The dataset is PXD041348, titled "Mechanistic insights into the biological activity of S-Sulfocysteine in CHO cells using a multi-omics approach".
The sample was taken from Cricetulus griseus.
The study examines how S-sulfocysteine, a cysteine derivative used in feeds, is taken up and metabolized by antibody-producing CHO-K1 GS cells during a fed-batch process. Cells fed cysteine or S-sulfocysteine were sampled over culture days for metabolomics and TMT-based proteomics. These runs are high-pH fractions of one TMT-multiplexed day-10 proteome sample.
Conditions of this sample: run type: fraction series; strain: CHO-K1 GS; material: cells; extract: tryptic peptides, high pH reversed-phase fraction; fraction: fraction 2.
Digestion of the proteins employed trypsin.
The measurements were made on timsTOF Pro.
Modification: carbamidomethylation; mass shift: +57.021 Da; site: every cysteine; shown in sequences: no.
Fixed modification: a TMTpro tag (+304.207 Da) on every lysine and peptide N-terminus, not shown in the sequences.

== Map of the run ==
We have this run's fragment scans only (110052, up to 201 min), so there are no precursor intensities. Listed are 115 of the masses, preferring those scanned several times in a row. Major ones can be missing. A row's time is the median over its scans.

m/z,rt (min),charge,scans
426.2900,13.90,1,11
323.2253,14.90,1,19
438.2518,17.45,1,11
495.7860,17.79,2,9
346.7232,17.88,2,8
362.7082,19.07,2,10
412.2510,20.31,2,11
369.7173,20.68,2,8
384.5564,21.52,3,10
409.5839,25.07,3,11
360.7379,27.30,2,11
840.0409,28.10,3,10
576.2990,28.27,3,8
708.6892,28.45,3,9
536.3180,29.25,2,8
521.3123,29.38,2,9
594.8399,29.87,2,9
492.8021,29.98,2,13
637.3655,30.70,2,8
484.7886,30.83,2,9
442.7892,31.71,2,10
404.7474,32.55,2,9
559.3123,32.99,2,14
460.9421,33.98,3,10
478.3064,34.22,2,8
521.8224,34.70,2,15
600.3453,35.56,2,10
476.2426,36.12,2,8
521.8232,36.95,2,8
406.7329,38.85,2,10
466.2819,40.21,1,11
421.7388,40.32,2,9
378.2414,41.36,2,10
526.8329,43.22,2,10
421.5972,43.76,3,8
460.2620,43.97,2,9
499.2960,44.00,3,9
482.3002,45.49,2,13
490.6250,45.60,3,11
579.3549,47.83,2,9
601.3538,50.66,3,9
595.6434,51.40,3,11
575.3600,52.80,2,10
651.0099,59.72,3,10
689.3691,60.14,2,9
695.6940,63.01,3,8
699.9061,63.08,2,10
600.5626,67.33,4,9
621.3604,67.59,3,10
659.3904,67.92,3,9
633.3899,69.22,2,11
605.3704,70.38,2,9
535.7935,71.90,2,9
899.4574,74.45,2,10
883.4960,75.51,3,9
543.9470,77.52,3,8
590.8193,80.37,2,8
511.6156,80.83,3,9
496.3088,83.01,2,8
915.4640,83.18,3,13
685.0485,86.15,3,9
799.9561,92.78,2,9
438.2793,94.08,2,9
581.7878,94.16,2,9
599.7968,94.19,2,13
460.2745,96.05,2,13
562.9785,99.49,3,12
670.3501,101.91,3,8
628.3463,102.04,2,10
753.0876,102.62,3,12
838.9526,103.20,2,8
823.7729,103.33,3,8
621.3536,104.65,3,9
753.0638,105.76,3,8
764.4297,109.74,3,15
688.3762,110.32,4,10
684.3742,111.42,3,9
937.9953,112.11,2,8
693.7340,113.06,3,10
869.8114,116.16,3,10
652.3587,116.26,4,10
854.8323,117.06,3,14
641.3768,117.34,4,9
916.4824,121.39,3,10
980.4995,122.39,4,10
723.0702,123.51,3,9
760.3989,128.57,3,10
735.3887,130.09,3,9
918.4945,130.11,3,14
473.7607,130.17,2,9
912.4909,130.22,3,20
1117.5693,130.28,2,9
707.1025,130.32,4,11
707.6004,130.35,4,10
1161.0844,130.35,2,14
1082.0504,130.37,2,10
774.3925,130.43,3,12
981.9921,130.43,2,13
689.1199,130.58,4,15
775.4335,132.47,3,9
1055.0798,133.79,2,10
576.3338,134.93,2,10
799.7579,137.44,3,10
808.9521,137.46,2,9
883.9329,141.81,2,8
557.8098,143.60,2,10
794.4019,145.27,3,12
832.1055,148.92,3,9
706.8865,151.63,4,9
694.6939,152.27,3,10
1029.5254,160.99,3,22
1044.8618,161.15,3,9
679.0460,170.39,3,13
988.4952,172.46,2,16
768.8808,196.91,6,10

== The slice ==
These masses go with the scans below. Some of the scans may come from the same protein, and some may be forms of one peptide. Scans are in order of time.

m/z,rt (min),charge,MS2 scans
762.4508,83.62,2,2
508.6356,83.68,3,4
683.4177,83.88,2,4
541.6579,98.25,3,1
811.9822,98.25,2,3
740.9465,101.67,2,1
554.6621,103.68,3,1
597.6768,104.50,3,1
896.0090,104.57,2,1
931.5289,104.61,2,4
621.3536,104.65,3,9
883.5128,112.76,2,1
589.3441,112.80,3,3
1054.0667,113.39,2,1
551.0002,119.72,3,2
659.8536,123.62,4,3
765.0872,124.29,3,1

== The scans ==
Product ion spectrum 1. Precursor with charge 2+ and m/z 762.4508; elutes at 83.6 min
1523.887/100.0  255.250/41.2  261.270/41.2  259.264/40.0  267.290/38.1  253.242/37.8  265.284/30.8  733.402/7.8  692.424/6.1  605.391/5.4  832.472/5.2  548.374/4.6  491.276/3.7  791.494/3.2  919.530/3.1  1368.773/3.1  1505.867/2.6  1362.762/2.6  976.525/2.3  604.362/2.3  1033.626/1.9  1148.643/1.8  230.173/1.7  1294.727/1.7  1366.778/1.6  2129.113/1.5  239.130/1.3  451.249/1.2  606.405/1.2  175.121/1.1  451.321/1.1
Peak labels: 451.321 [y1+], 548.374 [y2+], 605.391 [y3+], 692.424 [y4+], 791.494 [y5+], 1033.626 [y7+], 1148.643 [y8+], 491.276 [b2+], 604.362 [b3+], 733.402 [b4+], 832.472 [b5+], 976.525 [b7+], 1523.887 [prec+]
Candidate peptides:
- ADIEVSGPK (prob. 0.90)

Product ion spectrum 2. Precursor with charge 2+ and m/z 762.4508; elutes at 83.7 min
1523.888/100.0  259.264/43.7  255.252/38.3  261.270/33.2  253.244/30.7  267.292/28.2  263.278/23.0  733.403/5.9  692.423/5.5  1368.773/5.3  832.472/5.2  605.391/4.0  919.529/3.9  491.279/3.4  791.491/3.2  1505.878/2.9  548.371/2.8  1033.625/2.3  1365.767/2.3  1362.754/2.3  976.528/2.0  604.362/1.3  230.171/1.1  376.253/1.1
Same precursor as scan 1 and at about the same time. The peaks in common include that scan's b4+, b5+, b7+, y2+, y3+, y4+, y5+ and y7+.
Peak labels: 548.371 [y2+], 605.391 [y3+], 692.423 [y4+], 791.491 [y5+], 1033.625 [y7+], 376.253 [b1+], 491.279 [b2+], 604.362 [b3+], 733.403 [b4+], 832.472 [b5+], 976.528 [b7+], 1523.888 [prec+]
Candidate peptides:
- ADIEVSGPK (prob. 0.90)

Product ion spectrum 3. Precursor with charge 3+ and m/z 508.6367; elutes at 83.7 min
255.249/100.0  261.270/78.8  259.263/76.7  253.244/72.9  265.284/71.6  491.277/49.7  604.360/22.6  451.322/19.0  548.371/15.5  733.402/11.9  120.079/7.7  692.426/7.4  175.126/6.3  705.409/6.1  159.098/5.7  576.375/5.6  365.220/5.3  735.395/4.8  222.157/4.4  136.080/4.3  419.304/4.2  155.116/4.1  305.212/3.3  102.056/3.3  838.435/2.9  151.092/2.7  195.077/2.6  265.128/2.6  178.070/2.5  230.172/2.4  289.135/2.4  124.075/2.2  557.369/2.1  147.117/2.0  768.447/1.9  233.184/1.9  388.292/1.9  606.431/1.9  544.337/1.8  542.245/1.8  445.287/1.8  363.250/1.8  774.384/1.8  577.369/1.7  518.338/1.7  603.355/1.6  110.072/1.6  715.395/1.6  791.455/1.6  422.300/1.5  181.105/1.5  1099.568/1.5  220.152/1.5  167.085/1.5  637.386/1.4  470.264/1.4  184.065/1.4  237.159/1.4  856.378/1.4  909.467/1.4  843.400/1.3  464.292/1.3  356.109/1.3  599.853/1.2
The same neutral mass as scan 1, in a different charge state and at about the same time. Recurring here: that scan's b2+, b3+, b4+, y1+, y2+ and y4+.
Peak labels: 451.322 [y1+], 548.371 [y2+], 692.426 [y4+], 491.277 [b2+], 604.360 [b3+], 733.402 [b4+], 715.395 [b4-H2O+], 705.409 [a4+], 102.056 [Imm-E], 305.212 [whole tag]
Candidate peptides:
- ADIEVSGPK (prob. 0.99)

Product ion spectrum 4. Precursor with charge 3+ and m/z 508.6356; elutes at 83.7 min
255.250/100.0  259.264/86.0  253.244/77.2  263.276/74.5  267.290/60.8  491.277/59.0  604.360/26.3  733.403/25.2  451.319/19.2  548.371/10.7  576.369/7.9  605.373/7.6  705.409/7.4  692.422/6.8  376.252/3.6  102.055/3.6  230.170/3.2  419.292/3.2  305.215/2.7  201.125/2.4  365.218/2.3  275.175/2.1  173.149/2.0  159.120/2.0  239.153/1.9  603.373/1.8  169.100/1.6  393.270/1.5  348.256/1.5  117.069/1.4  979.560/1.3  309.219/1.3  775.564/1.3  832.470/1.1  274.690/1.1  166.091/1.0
Same neutral mass as scan 1, at another charge and at about the same time. Recurring here: that scan's b2+, b3+, b4+, b5+, y1+, y2+ and y4+.
Peak labels: 451.319 [y1+], 548.371 [y2+], 274.690 [y2++], 692.422 [y4+], 376.252 [b1+], 491.277 [b2+], 604.360 [b3+], 733.403 [b4+], 832.470 [b5+], 348.256 [a1+], 576.369 [a3+], 705.409 [a4+], 102.055 [Imm-E], 305.215 [whole tag]
Candidate peptides:
- ADIEVSGPK (prob. 0.99)

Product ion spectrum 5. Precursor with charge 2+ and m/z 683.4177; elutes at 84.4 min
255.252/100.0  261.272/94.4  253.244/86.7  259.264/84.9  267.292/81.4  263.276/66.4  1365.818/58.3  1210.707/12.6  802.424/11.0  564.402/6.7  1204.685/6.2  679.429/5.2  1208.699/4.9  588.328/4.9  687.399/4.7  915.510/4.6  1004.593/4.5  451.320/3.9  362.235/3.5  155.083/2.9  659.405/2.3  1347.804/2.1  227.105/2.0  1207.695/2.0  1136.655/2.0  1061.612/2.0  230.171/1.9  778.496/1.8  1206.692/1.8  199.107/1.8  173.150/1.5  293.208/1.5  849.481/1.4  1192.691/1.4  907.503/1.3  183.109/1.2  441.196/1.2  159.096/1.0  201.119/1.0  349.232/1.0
Peak labels: 451.320 [y1+], 564.402 [y2+], 679.429 [y3+], 778.496 [y4+], 1004.593 [y6+], 362.235 [b1+], 588.328 [b3+], 687.399 [b4+], 802.424 [b5+], 915.510 [b6+], 659.405 [a4+], 1365.818 [prec+]
Candidate peptides:
- GPEVDIK (prob. 0.45)
- GPEVDLK (prob. 0.45)

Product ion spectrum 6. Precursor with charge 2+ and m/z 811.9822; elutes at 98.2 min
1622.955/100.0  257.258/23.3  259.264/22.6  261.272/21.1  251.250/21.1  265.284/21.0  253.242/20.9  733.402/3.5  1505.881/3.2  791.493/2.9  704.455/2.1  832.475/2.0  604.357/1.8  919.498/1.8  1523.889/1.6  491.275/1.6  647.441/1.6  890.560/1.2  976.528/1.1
Compared with scan 3, this peptide measures about 99.06 Da heavier. Recurring here: scan 3's b2+, b3+ and b4+. Shifted by that mass: that scan's y2+ to 647.441 (y3+ here), y4+ to 791.493 (y5+ here).
Peak labels: 647.441 [y3+], 704.455 [y4+], 791.493 [y5+], 890.560 [y6+], 491.275 [b2+], 604.357 [b3+], 733.402 [b4+], 832.475 [b5+], 919.498 [b6+], 976.528 [b7+], 1505.881 [b9+], 1622.955 [prec+]
Candidate peptides:
- ADIEVSGPKV (prob. 0.90)

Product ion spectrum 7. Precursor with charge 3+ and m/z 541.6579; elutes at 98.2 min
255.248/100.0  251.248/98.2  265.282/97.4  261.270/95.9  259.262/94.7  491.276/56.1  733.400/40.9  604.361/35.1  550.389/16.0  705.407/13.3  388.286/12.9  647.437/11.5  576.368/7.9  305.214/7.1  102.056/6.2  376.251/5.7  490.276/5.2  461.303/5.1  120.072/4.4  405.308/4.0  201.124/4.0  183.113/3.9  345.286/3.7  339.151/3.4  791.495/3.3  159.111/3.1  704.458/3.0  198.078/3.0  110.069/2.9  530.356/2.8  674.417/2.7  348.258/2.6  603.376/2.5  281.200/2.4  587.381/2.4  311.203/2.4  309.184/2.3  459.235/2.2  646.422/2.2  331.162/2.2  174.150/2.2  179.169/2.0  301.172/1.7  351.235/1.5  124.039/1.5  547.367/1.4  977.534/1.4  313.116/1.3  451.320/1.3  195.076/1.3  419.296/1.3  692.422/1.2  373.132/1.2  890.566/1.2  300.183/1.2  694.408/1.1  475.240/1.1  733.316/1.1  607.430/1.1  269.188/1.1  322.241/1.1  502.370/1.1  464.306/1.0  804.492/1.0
The same neutral mass as scan 6, at another charge and at about the same time. Shared peaks include that scan's b2+, b3+, b4+, y3+, y4+, y5+ and y6+.
Peak labels: 550.389 [y2+], 647.437 [y3+], 704.458 [y4+], 791.495 [y5+], 890.566 [y6+], 376.251 [b1+], 491.276 [b2+], 604.361 [b3+], 733.400 [b4+], 348.258 [a1+], 576.368 [a3+], 705.407 [a4+], 587.381 [internal-GPK], 674.417 [internal-SGPK], 102.056 [Imm-E], 305.214 [whole tag]
Candidate peptides:
- ADIEVSGPKV (prob. 0.99)

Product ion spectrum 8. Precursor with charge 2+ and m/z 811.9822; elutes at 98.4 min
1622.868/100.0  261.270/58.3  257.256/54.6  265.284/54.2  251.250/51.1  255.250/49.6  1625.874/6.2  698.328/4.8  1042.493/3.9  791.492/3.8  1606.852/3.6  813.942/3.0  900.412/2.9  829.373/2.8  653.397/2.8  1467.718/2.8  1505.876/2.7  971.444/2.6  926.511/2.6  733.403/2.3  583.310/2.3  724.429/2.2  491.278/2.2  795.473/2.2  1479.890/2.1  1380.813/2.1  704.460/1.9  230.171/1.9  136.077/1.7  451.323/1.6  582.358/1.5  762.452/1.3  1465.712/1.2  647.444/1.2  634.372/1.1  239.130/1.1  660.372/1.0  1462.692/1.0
Same precursor as scan 6 and at about the same time. Shared peaks include that scan's b2+, b4+, b9+, y3+, y4+ and y5+.
Peak labels: 647.444 [y3+], 704.460 [y4+], 791.492 [y5+], 491.278 [b2+], 733.403 [b4+], 1505.876 [b9+]
Candidate peptides:
- ADIEVSGPKV (prob. 0.90)

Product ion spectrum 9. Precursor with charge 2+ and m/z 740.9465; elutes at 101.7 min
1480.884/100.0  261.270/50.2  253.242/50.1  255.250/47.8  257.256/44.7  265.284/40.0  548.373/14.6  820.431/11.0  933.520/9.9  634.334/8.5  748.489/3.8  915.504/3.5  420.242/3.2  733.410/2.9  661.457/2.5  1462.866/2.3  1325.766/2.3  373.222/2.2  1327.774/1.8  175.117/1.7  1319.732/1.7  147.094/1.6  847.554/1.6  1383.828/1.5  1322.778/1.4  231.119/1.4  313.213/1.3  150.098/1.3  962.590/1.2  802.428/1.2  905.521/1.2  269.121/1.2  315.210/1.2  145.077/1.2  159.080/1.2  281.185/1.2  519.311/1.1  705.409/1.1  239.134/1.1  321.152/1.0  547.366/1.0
Peak labels: 548.373 [y2+], 661.457 [y3+], 748.489 [y4+], 847.554 [y5+], 962.590 [y6+], 420.242 [b1+], 519.311 [b2+], 634.334 [b3+], 733.410 [b4+], 820.431 [b5+], 933.520 [b6+], 802.428 [b5-H2O+], 915.504 [b6-H2O+], 705.409 [a4+], 905.521 [a6+], 1480.884 [prec+]
Candidate peptides:
- DVDVSLPK (prob. 0.99)

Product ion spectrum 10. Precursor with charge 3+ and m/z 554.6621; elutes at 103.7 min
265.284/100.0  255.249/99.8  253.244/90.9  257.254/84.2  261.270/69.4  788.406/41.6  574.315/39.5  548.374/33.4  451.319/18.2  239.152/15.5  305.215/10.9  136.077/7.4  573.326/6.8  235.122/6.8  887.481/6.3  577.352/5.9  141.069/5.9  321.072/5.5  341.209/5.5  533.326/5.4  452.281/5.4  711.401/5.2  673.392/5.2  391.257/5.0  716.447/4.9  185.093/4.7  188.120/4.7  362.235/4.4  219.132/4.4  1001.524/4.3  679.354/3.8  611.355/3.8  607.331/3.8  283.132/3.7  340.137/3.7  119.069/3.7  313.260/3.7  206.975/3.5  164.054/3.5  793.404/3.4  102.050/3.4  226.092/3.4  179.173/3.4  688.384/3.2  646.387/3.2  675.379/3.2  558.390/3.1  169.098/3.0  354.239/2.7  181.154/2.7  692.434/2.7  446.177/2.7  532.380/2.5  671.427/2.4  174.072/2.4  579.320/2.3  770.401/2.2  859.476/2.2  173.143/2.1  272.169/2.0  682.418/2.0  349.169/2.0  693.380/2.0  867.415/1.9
Peak labels: 451.319 [y1+], 548.374 [y2+], 362.235 [b1+], 574.315 [b3+], 673.392 [b4+], 788.406 [b5+], 887.481 [b6+], 1001.524 [b7+], 770.401 [b5-H2O+], 305.215 [whole tag]
Candidate peptides:
- GPDVDVNLPK (prob. 0.99)

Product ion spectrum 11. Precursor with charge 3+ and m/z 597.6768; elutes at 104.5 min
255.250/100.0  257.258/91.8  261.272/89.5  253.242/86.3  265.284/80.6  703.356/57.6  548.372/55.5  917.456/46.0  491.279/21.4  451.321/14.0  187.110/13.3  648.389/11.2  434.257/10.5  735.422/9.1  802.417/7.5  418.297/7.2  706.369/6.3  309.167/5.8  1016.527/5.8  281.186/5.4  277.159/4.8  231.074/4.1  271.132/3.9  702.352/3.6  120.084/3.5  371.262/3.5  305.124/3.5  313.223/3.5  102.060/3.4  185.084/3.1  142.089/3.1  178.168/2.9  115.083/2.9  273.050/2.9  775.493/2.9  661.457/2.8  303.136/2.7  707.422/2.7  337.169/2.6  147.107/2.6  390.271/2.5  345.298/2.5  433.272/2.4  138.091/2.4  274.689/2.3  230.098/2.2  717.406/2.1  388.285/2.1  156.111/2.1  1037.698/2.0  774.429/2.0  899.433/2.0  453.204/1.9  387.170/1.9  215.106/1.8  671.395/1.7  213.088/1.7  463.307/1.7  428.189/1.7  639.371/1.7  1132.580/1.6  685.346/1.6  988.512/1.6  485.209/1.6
Compared with scan 10, the neutral mass is about 129.04 Da heavier. The peaks in common include that scan's y1+ and y2+. Moved by the same mass: that scan's b1+ to 491.279 (b2+ here), b3+ to 703.356 (b4+ here), b5+ to 917.456 (b6+ here), b6+ to 1016.527 (b7+ here).
Peak labels: 451.321 [y1+], 548.372 [y2+], 274.689 [y2++], 661.457 [y3+], 775.493 [y4+], 434.257 [b1+], 491.279 [b2+], 703.356 [b4+], 802.417 [b5+], 917.456 [b6+], 1016.527 [b7+], 685.346 [b4-H2O+], 899.433 [b6-H2O+], 774.429 [a5+]
Candidate peptides:
- EGPDVDVNLPK (prob. 0.99)

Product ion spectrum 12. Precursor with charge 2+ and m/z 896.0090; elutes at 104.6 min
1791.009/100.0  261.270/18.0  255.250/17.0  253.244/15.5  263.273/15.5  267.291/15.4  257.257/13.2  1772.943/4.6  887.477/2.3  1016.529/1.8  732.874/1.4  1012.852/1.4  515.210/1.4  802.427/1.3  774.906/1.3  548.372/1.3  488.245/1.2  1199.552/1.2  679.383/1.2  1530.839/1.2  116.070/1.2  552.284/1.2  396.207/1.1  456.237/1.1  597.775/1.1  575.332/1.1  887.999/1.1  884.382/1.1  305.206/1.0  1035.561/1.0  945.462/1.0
Same neutral mass as scan 11, in a different charge state and at about the same time. Shared peaks include scan 11's b5+, b7+ and y2+.
Peak labels: 548.372 [y2+], 679.383 [y10++], 802.427 [b5+], 1016.529 [b7+], 1791.009 [prec+]
Candidate peptides:
- EGPDVDVNLPK (prob. 0.70)

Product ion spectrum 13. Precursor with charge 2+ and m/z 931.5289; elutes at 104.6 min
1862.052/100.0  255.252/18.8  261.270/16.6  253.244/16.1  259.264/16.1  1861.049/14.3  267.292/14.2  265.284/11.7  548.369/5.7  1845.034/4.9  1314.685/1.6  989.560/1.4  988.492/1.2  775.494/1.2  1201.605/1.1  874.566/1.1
Peak labels: 548.369 [y2+], 775.494 [y4+], 874.566 [y5+], 988.492 [b7+], 1201.605 [b9+], 1314.685 [b10+], 1862.052 [prec+]
Candidate peptides:
- GEGPEVDVNLPK (prob. 0.60)
- AEGPDVDVNLPK (prob. 0.30)

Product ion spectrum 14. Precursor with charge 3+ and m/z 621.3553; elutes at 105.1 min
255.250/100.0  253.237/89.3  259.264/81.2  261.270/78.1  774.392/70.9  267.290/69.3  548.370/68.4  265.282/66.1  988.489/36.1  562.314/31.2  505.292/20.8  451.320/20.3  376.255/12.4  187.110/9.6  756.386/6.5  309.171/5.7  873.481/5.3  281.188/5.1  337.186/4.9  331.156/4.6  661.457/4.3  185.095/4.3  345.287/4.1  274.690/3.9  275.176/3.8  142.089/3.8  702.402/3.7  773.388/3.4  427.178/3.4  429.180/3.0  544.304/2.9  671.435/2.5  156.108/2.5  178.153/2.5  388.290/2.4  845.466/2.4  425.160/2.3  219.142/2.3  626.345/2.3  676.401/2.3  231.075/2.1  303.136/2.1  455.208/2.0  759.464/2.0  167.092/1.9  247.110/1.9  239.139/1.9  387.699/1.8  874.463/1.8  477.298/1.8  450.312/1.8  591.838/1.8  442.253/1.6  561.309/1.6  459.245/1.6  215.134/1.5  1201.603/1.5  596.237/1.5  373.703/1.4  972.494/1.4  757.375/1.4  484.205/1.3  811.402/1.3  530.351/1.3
Relative to scan 11, this peptide measures about 71.04 Da heavier. Recurring here: that scan's y1+, y2+, y2++ and y3+. Shifted by that mass: that scan's b1+ to 505.292 (b2+ here), b2+ to 562.314 (b3+ here), b4+ to 774.392 (b5+ here), b6+ to 988.489 (b7+ here).
Peak labels: 451.320 [y1+], 548.370 [y2+], 274.690 [y2++], 661.457 [y3+], 376.255 [b1+], 505.292 [b2+], 562.314 [b3+], 774.392 [b5+], 988.489 [b7+], 1201.603 [b9+], 544.304 [b3-H2O+], 756.386 [b5-H2O+], 477.298 [a2+]
Candidate peptides:
- AEGPDVDVNLPK (prob. 0.99)

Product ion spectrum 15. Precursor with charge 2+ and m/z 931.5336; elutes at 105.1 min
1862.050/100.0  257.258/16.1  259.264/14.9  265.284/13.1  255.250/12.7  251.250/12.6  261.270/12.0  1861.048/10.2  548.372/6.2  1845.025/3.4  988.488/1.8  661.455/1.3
The same neutral mass as scan 14, at another charge and at about the same time. Shared peaks include that scan's b7+, y2+ and y3+.
Peak labels: 548.372 [y2+], 661.455 [y3+], 988.488 [b7+], 1862.050 [prec+]
Candidate peptides:
- AEGPDVDVNLPK (prob. 0.90)

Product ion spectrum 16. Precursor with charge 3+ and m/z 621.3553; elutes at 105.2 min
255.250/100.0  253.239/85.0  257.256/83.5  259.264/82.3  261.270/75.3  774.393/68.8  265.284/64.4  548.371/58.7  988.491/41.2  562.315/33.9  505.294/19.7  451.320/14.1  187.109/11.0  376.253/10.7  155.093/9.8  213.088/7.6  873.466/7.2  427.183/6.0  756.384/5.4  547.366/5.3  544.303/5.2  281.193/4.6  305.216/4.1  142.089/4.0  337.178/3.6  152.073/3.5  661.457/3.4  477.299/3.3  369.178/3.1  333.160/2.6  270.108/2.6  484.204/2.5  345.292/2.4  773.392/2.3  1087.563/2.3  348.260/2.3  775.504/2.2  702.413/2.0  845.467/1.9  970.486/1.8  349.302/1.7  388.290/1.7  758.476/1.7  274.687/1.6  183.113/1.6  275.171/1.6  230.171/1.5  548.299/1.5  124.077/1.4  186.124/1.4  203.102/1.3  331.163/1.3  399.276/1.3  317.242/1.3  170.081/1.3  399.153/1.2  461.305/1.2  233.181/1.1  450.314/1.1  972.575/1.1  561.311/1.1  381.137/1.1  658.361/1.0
The same precursor as scan 14 and at about the same time. The peaks in common include that scan's b2+, b3+, b5+, b7+, y1+, y2+, y2++ and y3+.
Peak labels: 451.320 [y1+], 548.371 [y2+], 274.687 [y2++], 661.457 [y3+], 775.504 [y4+], 376.253 [b1+], 505.294 [b2+], 562.315 [b3+], 774.393 [b5+], 873.466 [b6+], 988.491 [b7+], 1087.563 [b8+], 758.476 [y4-NH3+], 972.575 [y6-NH3+], 544.303 [b3-H2O+], 756.384 [b5-H2O+], 970.486 [b7-H2O+], 348.260 [a1+], 477.299 [a2+], 845.467 [a6+], 270.108 [internal-GPD], 369.178 [internal-GPDV], 399.153 [internal-EGPD], 427.183 [internal-PDVD], 305.216 [whole tag]
Candidate peptides:
- AEGPDVDVNLPK (prob. 0.99)

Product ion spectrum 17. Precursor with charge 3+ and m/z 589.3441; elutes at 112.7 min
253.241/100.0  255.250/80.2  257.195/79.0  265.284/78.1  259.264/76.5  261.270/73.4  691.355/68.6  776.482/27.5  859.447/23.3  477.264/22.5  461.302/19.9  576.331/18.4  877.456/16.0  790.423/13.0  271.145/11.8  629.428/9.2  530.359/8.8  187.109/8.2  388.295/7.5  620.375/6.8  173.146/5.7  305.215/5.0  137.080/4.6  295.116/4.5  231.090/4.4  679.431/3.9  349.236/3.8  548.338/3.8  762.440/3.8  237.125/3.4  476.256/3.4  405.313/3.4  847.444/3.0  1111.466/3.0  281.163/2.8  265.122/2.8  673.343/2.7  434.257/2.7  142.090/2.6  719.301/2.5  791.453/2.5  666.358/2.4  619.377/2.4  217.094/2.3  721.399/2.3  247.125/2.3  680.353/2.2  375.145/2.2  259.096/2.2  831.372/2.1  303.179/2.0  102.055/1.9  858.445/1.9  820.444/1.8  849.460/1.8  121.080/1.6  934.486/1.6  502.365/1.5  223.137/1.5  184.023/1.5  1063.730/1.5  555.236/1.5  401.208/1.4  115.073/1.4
Peak labels: 247.125 [y2+], 679.431 [y3+], 776.482 [y4+], 477.264 [b2+], 576.331 [b3+], 691.355 [b4+], 790.423 [b5+], 877.456 [b6+], 673.343 [b4-H2O+], 859.447 [b6-H2O+], 548.338 [a3+], 849.460 [a6+], 629.428 [internal-PKV], 102.055 [Imm-E], 305.215 [whole tag]
Candidate peptides:
- GDVDVSLPKVE (prob. 0.99)

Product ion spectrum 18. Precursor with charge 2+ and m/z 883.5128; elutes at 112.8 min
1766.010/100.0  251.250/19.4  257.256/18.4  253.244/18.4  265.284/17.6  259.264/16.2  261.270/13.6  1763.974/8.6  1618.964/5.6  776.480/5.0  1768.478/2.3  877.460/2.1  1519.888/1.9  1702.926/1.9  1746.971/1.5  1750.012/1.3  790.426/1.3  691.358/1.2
Same neutral mass as scan 17, in a different charge state and at about the same time. The peaks in common include that scan's b4+, b5+, b6+ and y4+.
Peak labels: 776.480 [y4+], 691.358 [b4+], 790.426 [b5+], 877.460 [b6+], 1519.888 [b9+], 1618.964 [b10+], 1766.010 [prec+]
Candidate peptides:
- GDVDVSLPKVE (prob. 0.90)

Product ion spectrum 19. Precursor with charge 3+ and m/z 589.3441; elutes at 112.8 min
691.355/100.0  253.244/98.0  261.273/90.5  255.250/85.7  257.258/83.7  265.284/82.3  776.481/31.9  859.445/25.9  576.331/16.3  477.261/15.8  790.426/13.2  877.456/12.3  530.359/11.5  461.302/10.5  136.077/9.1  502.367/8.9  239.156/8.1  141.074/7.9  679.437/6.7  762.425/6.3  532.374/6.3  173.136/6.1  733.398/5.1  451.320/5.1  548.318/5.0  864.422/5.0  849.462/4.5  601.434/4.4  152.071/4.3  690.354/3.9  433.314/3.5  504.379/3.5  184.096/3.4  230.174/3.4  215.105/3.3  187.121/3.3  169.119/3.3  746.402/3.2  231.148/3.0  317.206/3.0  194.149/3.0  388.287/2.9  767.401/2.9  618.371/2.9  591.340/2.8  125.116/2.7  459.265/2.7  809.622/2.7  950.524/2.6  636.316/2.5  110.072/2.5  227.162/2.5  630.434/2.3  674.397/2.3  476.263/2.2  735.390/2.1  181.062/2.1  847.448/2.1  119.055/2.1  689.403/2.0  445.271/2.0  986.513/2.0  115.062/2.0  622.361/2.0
Same precursor as scan 17 and at about the same time. Recurring here: that scan's b2+, b3+, b4+, b5+, b6+, y3+ and y4+.
Peak labels: 679.437 [y3+], 776.481 [y4+], 477.261 [b2+], 576.331 [b3+], 691.355 [b4+], 790.426 [b5+], 877.456 [b6+], 859.445 [b6-H2O+], 762.425 [a5+], 849.462 [a6+]
Candidate peptides:
- GDVDVSLPKVE (prob. 0.99)

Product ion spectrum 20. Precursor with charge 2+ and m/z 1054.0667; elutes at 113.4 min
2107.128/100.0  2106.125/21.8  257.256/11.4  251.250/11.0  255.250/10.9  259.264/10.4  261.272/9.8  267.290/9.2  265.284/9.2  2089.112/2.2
Peak labels: 2107.128 [prec+]
Candidate peptides:
- APDVEGQGPDWSLK (prob. 0.60)

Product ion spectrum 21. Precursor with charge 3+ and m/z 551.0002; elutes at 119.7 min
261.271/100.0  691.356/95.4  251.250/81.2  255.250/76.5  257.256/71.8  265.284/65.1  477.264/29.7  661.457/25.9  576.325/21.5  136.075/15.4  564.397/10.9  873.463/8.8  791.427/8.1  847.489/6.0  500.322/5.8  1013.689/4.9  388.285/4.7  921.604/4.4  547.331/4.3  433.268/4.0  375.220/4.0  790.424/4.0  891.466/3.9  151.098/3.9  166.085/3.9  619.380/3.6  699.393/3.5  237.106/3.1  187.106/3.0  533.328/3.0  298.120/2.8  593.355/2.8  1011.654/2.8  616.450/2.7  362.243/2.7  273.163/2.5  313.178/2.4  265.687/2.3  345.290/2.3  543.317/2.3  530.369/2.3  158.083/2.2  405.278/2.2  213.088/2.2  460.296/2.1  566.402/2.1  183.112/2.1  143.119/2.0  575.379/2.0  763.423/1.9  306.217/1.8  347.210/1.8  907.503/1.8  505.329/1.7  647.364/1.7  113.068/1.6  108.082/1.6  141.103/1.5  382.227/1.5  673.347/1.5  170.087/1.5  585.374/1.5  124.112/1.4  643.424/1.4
Peak labels: 564.397 [y2+], 661.457 [y3+], 362.243 [b1+], 477.264 [b2+], 576.325 [b3+], 691.356 [b4+], 790.424 [b5+], 891.466 [b6+], 673.347 [b4-H2O+], 873.463 [b6-H2O+]
Candidate peptides:
- GDVDVTVPKI (prob. 0.50)
- GDVDVTVPKL (prob. 0.50)

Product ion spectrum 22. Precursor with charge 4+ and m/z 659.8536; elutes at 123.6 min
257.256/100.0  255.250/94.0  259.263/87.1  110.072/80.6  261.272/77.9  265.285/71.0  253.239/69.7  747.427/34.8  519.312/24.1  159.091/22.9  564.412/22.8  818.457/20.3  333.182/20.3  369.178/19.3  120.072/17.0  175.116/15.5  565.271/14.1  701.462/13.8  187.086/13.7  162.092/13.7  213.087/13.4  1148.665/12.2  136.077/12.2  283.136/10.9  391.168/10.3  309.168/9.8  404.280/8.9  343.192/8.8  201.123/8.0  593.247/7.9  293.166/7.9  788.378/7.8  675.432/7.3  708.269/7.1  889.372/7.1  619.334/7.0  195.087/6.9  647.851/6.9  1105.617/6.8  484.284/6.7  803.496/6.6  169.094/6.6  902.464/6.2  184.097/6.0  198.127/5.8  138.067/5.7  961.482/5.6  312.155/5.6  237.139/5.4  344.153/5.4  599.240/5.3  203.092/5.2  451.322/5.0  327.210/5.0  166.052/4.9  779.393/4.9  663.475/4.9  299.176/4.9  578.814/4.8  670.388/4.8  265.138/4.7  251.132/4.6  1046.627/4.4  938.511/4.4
Peak labels: 451.322 [y1+], 564.412 [y2+], 701.462 [y3+], 578.814 [y7++], 404.280 [b1+], 519.312 [b2+], 747.427 [b4+], 818.457 [b5+], 312.155 [internal-PDV], 110.072 [Imm-H], 159.091 [Imm-W]
Candidate peptides:
- VDIDAPDVDVHGPDWHLK (prob. 0.90)

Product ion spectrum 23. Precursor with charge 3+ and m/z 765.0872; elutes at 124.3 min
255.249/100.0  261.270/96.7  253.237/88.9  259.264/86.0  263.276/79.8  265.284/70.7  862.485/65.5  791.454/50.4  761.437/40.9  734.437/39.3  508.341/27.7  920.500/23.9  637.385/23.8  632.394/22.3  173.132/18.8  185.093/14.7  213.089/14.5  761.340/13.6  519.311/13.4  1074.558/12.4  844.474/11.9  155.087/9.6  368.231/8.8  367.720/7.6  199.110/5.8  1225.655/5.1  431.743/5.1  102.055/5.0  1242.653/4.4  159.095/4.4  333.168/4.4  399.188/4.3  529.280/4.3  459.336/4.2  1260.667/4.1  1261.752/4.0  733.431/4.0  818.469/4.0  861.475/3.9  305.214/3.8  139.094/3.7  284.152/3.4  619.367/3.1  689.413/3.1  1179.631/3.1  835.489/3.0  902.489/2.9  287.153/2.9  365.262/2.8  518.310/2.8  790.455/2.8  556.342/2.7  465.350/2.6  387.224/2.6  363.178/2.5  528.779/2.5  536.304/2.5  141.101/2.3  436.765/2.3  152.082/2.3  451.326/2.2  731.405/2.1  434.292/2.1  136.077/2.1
Peak labels: 508.341 [y2+], 637.385 [y3+], 734.437 [y4+], 367.720 [y4++], 791.454 [y5+], 920.500 [y6+], 519.311 [b2+], 632.394 [b3+], 761.437 [b4+], 862.485 [b5+], 1074.558 [b7+], 1260.667 [b9+], 434.292 [y1-NH3+], 387.224 [y5-H2O++], 902.489 [y6-H2O+], 844.474 [b5-H2O+], 1242.653 [b9-H2O+], 399.188 [internal-PDVS], 102.055 [Imm-E], 305.214 [whole tag]
Candidate peptides:
- VDIETPDVSLEGPEGK (prob. 0.99)

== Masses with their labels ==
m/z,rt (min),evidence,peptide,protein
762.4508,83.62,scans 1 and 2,ADIEVSGPK,Ahnak
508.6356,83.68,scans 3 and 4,ADIEVSGPK,Ahnak
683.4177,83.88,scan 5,GPEVDIK (I or L uncertain),Ahnak
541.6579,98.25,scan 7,ADIEVSGPKV,Ahnak
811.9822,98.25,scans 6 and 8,ADIEVSGPKV,Ahnak
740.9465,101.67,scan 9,DVDVSLPK,Ahnak
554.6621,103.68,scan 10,GPDVDVNLPK,Ahnak
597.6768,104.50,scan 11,EGPDVDVNLPK,Ahnak
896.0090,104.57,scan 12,EGPDVDVNLPK (uncertain),"Ahnak, if the peptide is right"
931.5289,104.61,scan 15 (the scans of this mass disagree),AEGPDVDVNLPK,Ahnak
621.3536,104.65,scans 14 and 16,AEGPDVDVNLPK,Ahnak
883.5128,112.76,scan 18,GDVDVSLPKVE,Ahnak
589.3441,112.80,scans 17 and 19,GDVDVSLPKVE,Ahnak
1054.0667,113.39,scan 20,APDVEGQGPDWSLK (uncertain),"Ahnak, if the peptide is right"
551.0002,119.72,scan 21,GDVDVTVPKI (I or L uncertain),Ahnak
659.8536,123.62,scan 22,VDIDAPDVDVHGPDWHLK,Ahnak
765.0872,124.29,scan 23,VDIETPDVSLEGPEGK,Ahnak

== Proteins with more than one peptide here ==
- Scans 1, 2, 3, 4, 5, 6, 7, 8, 9, 10, 11, 14, 15, 16, 17, 18, 19, 21, 22 and 23: 11 peptides of Neuroblast differentiation-associated protein AHNAK isoform X20 (Ahnak, A0A9J7GVT0). These scans cover residues 1141-1152, 1162-1177, 1211-1220, 1236-1253, 1281-1290, 1337-1347 and 1352-1358 of its 5551 residues. Scans 12, 13 and 20 may belong here too.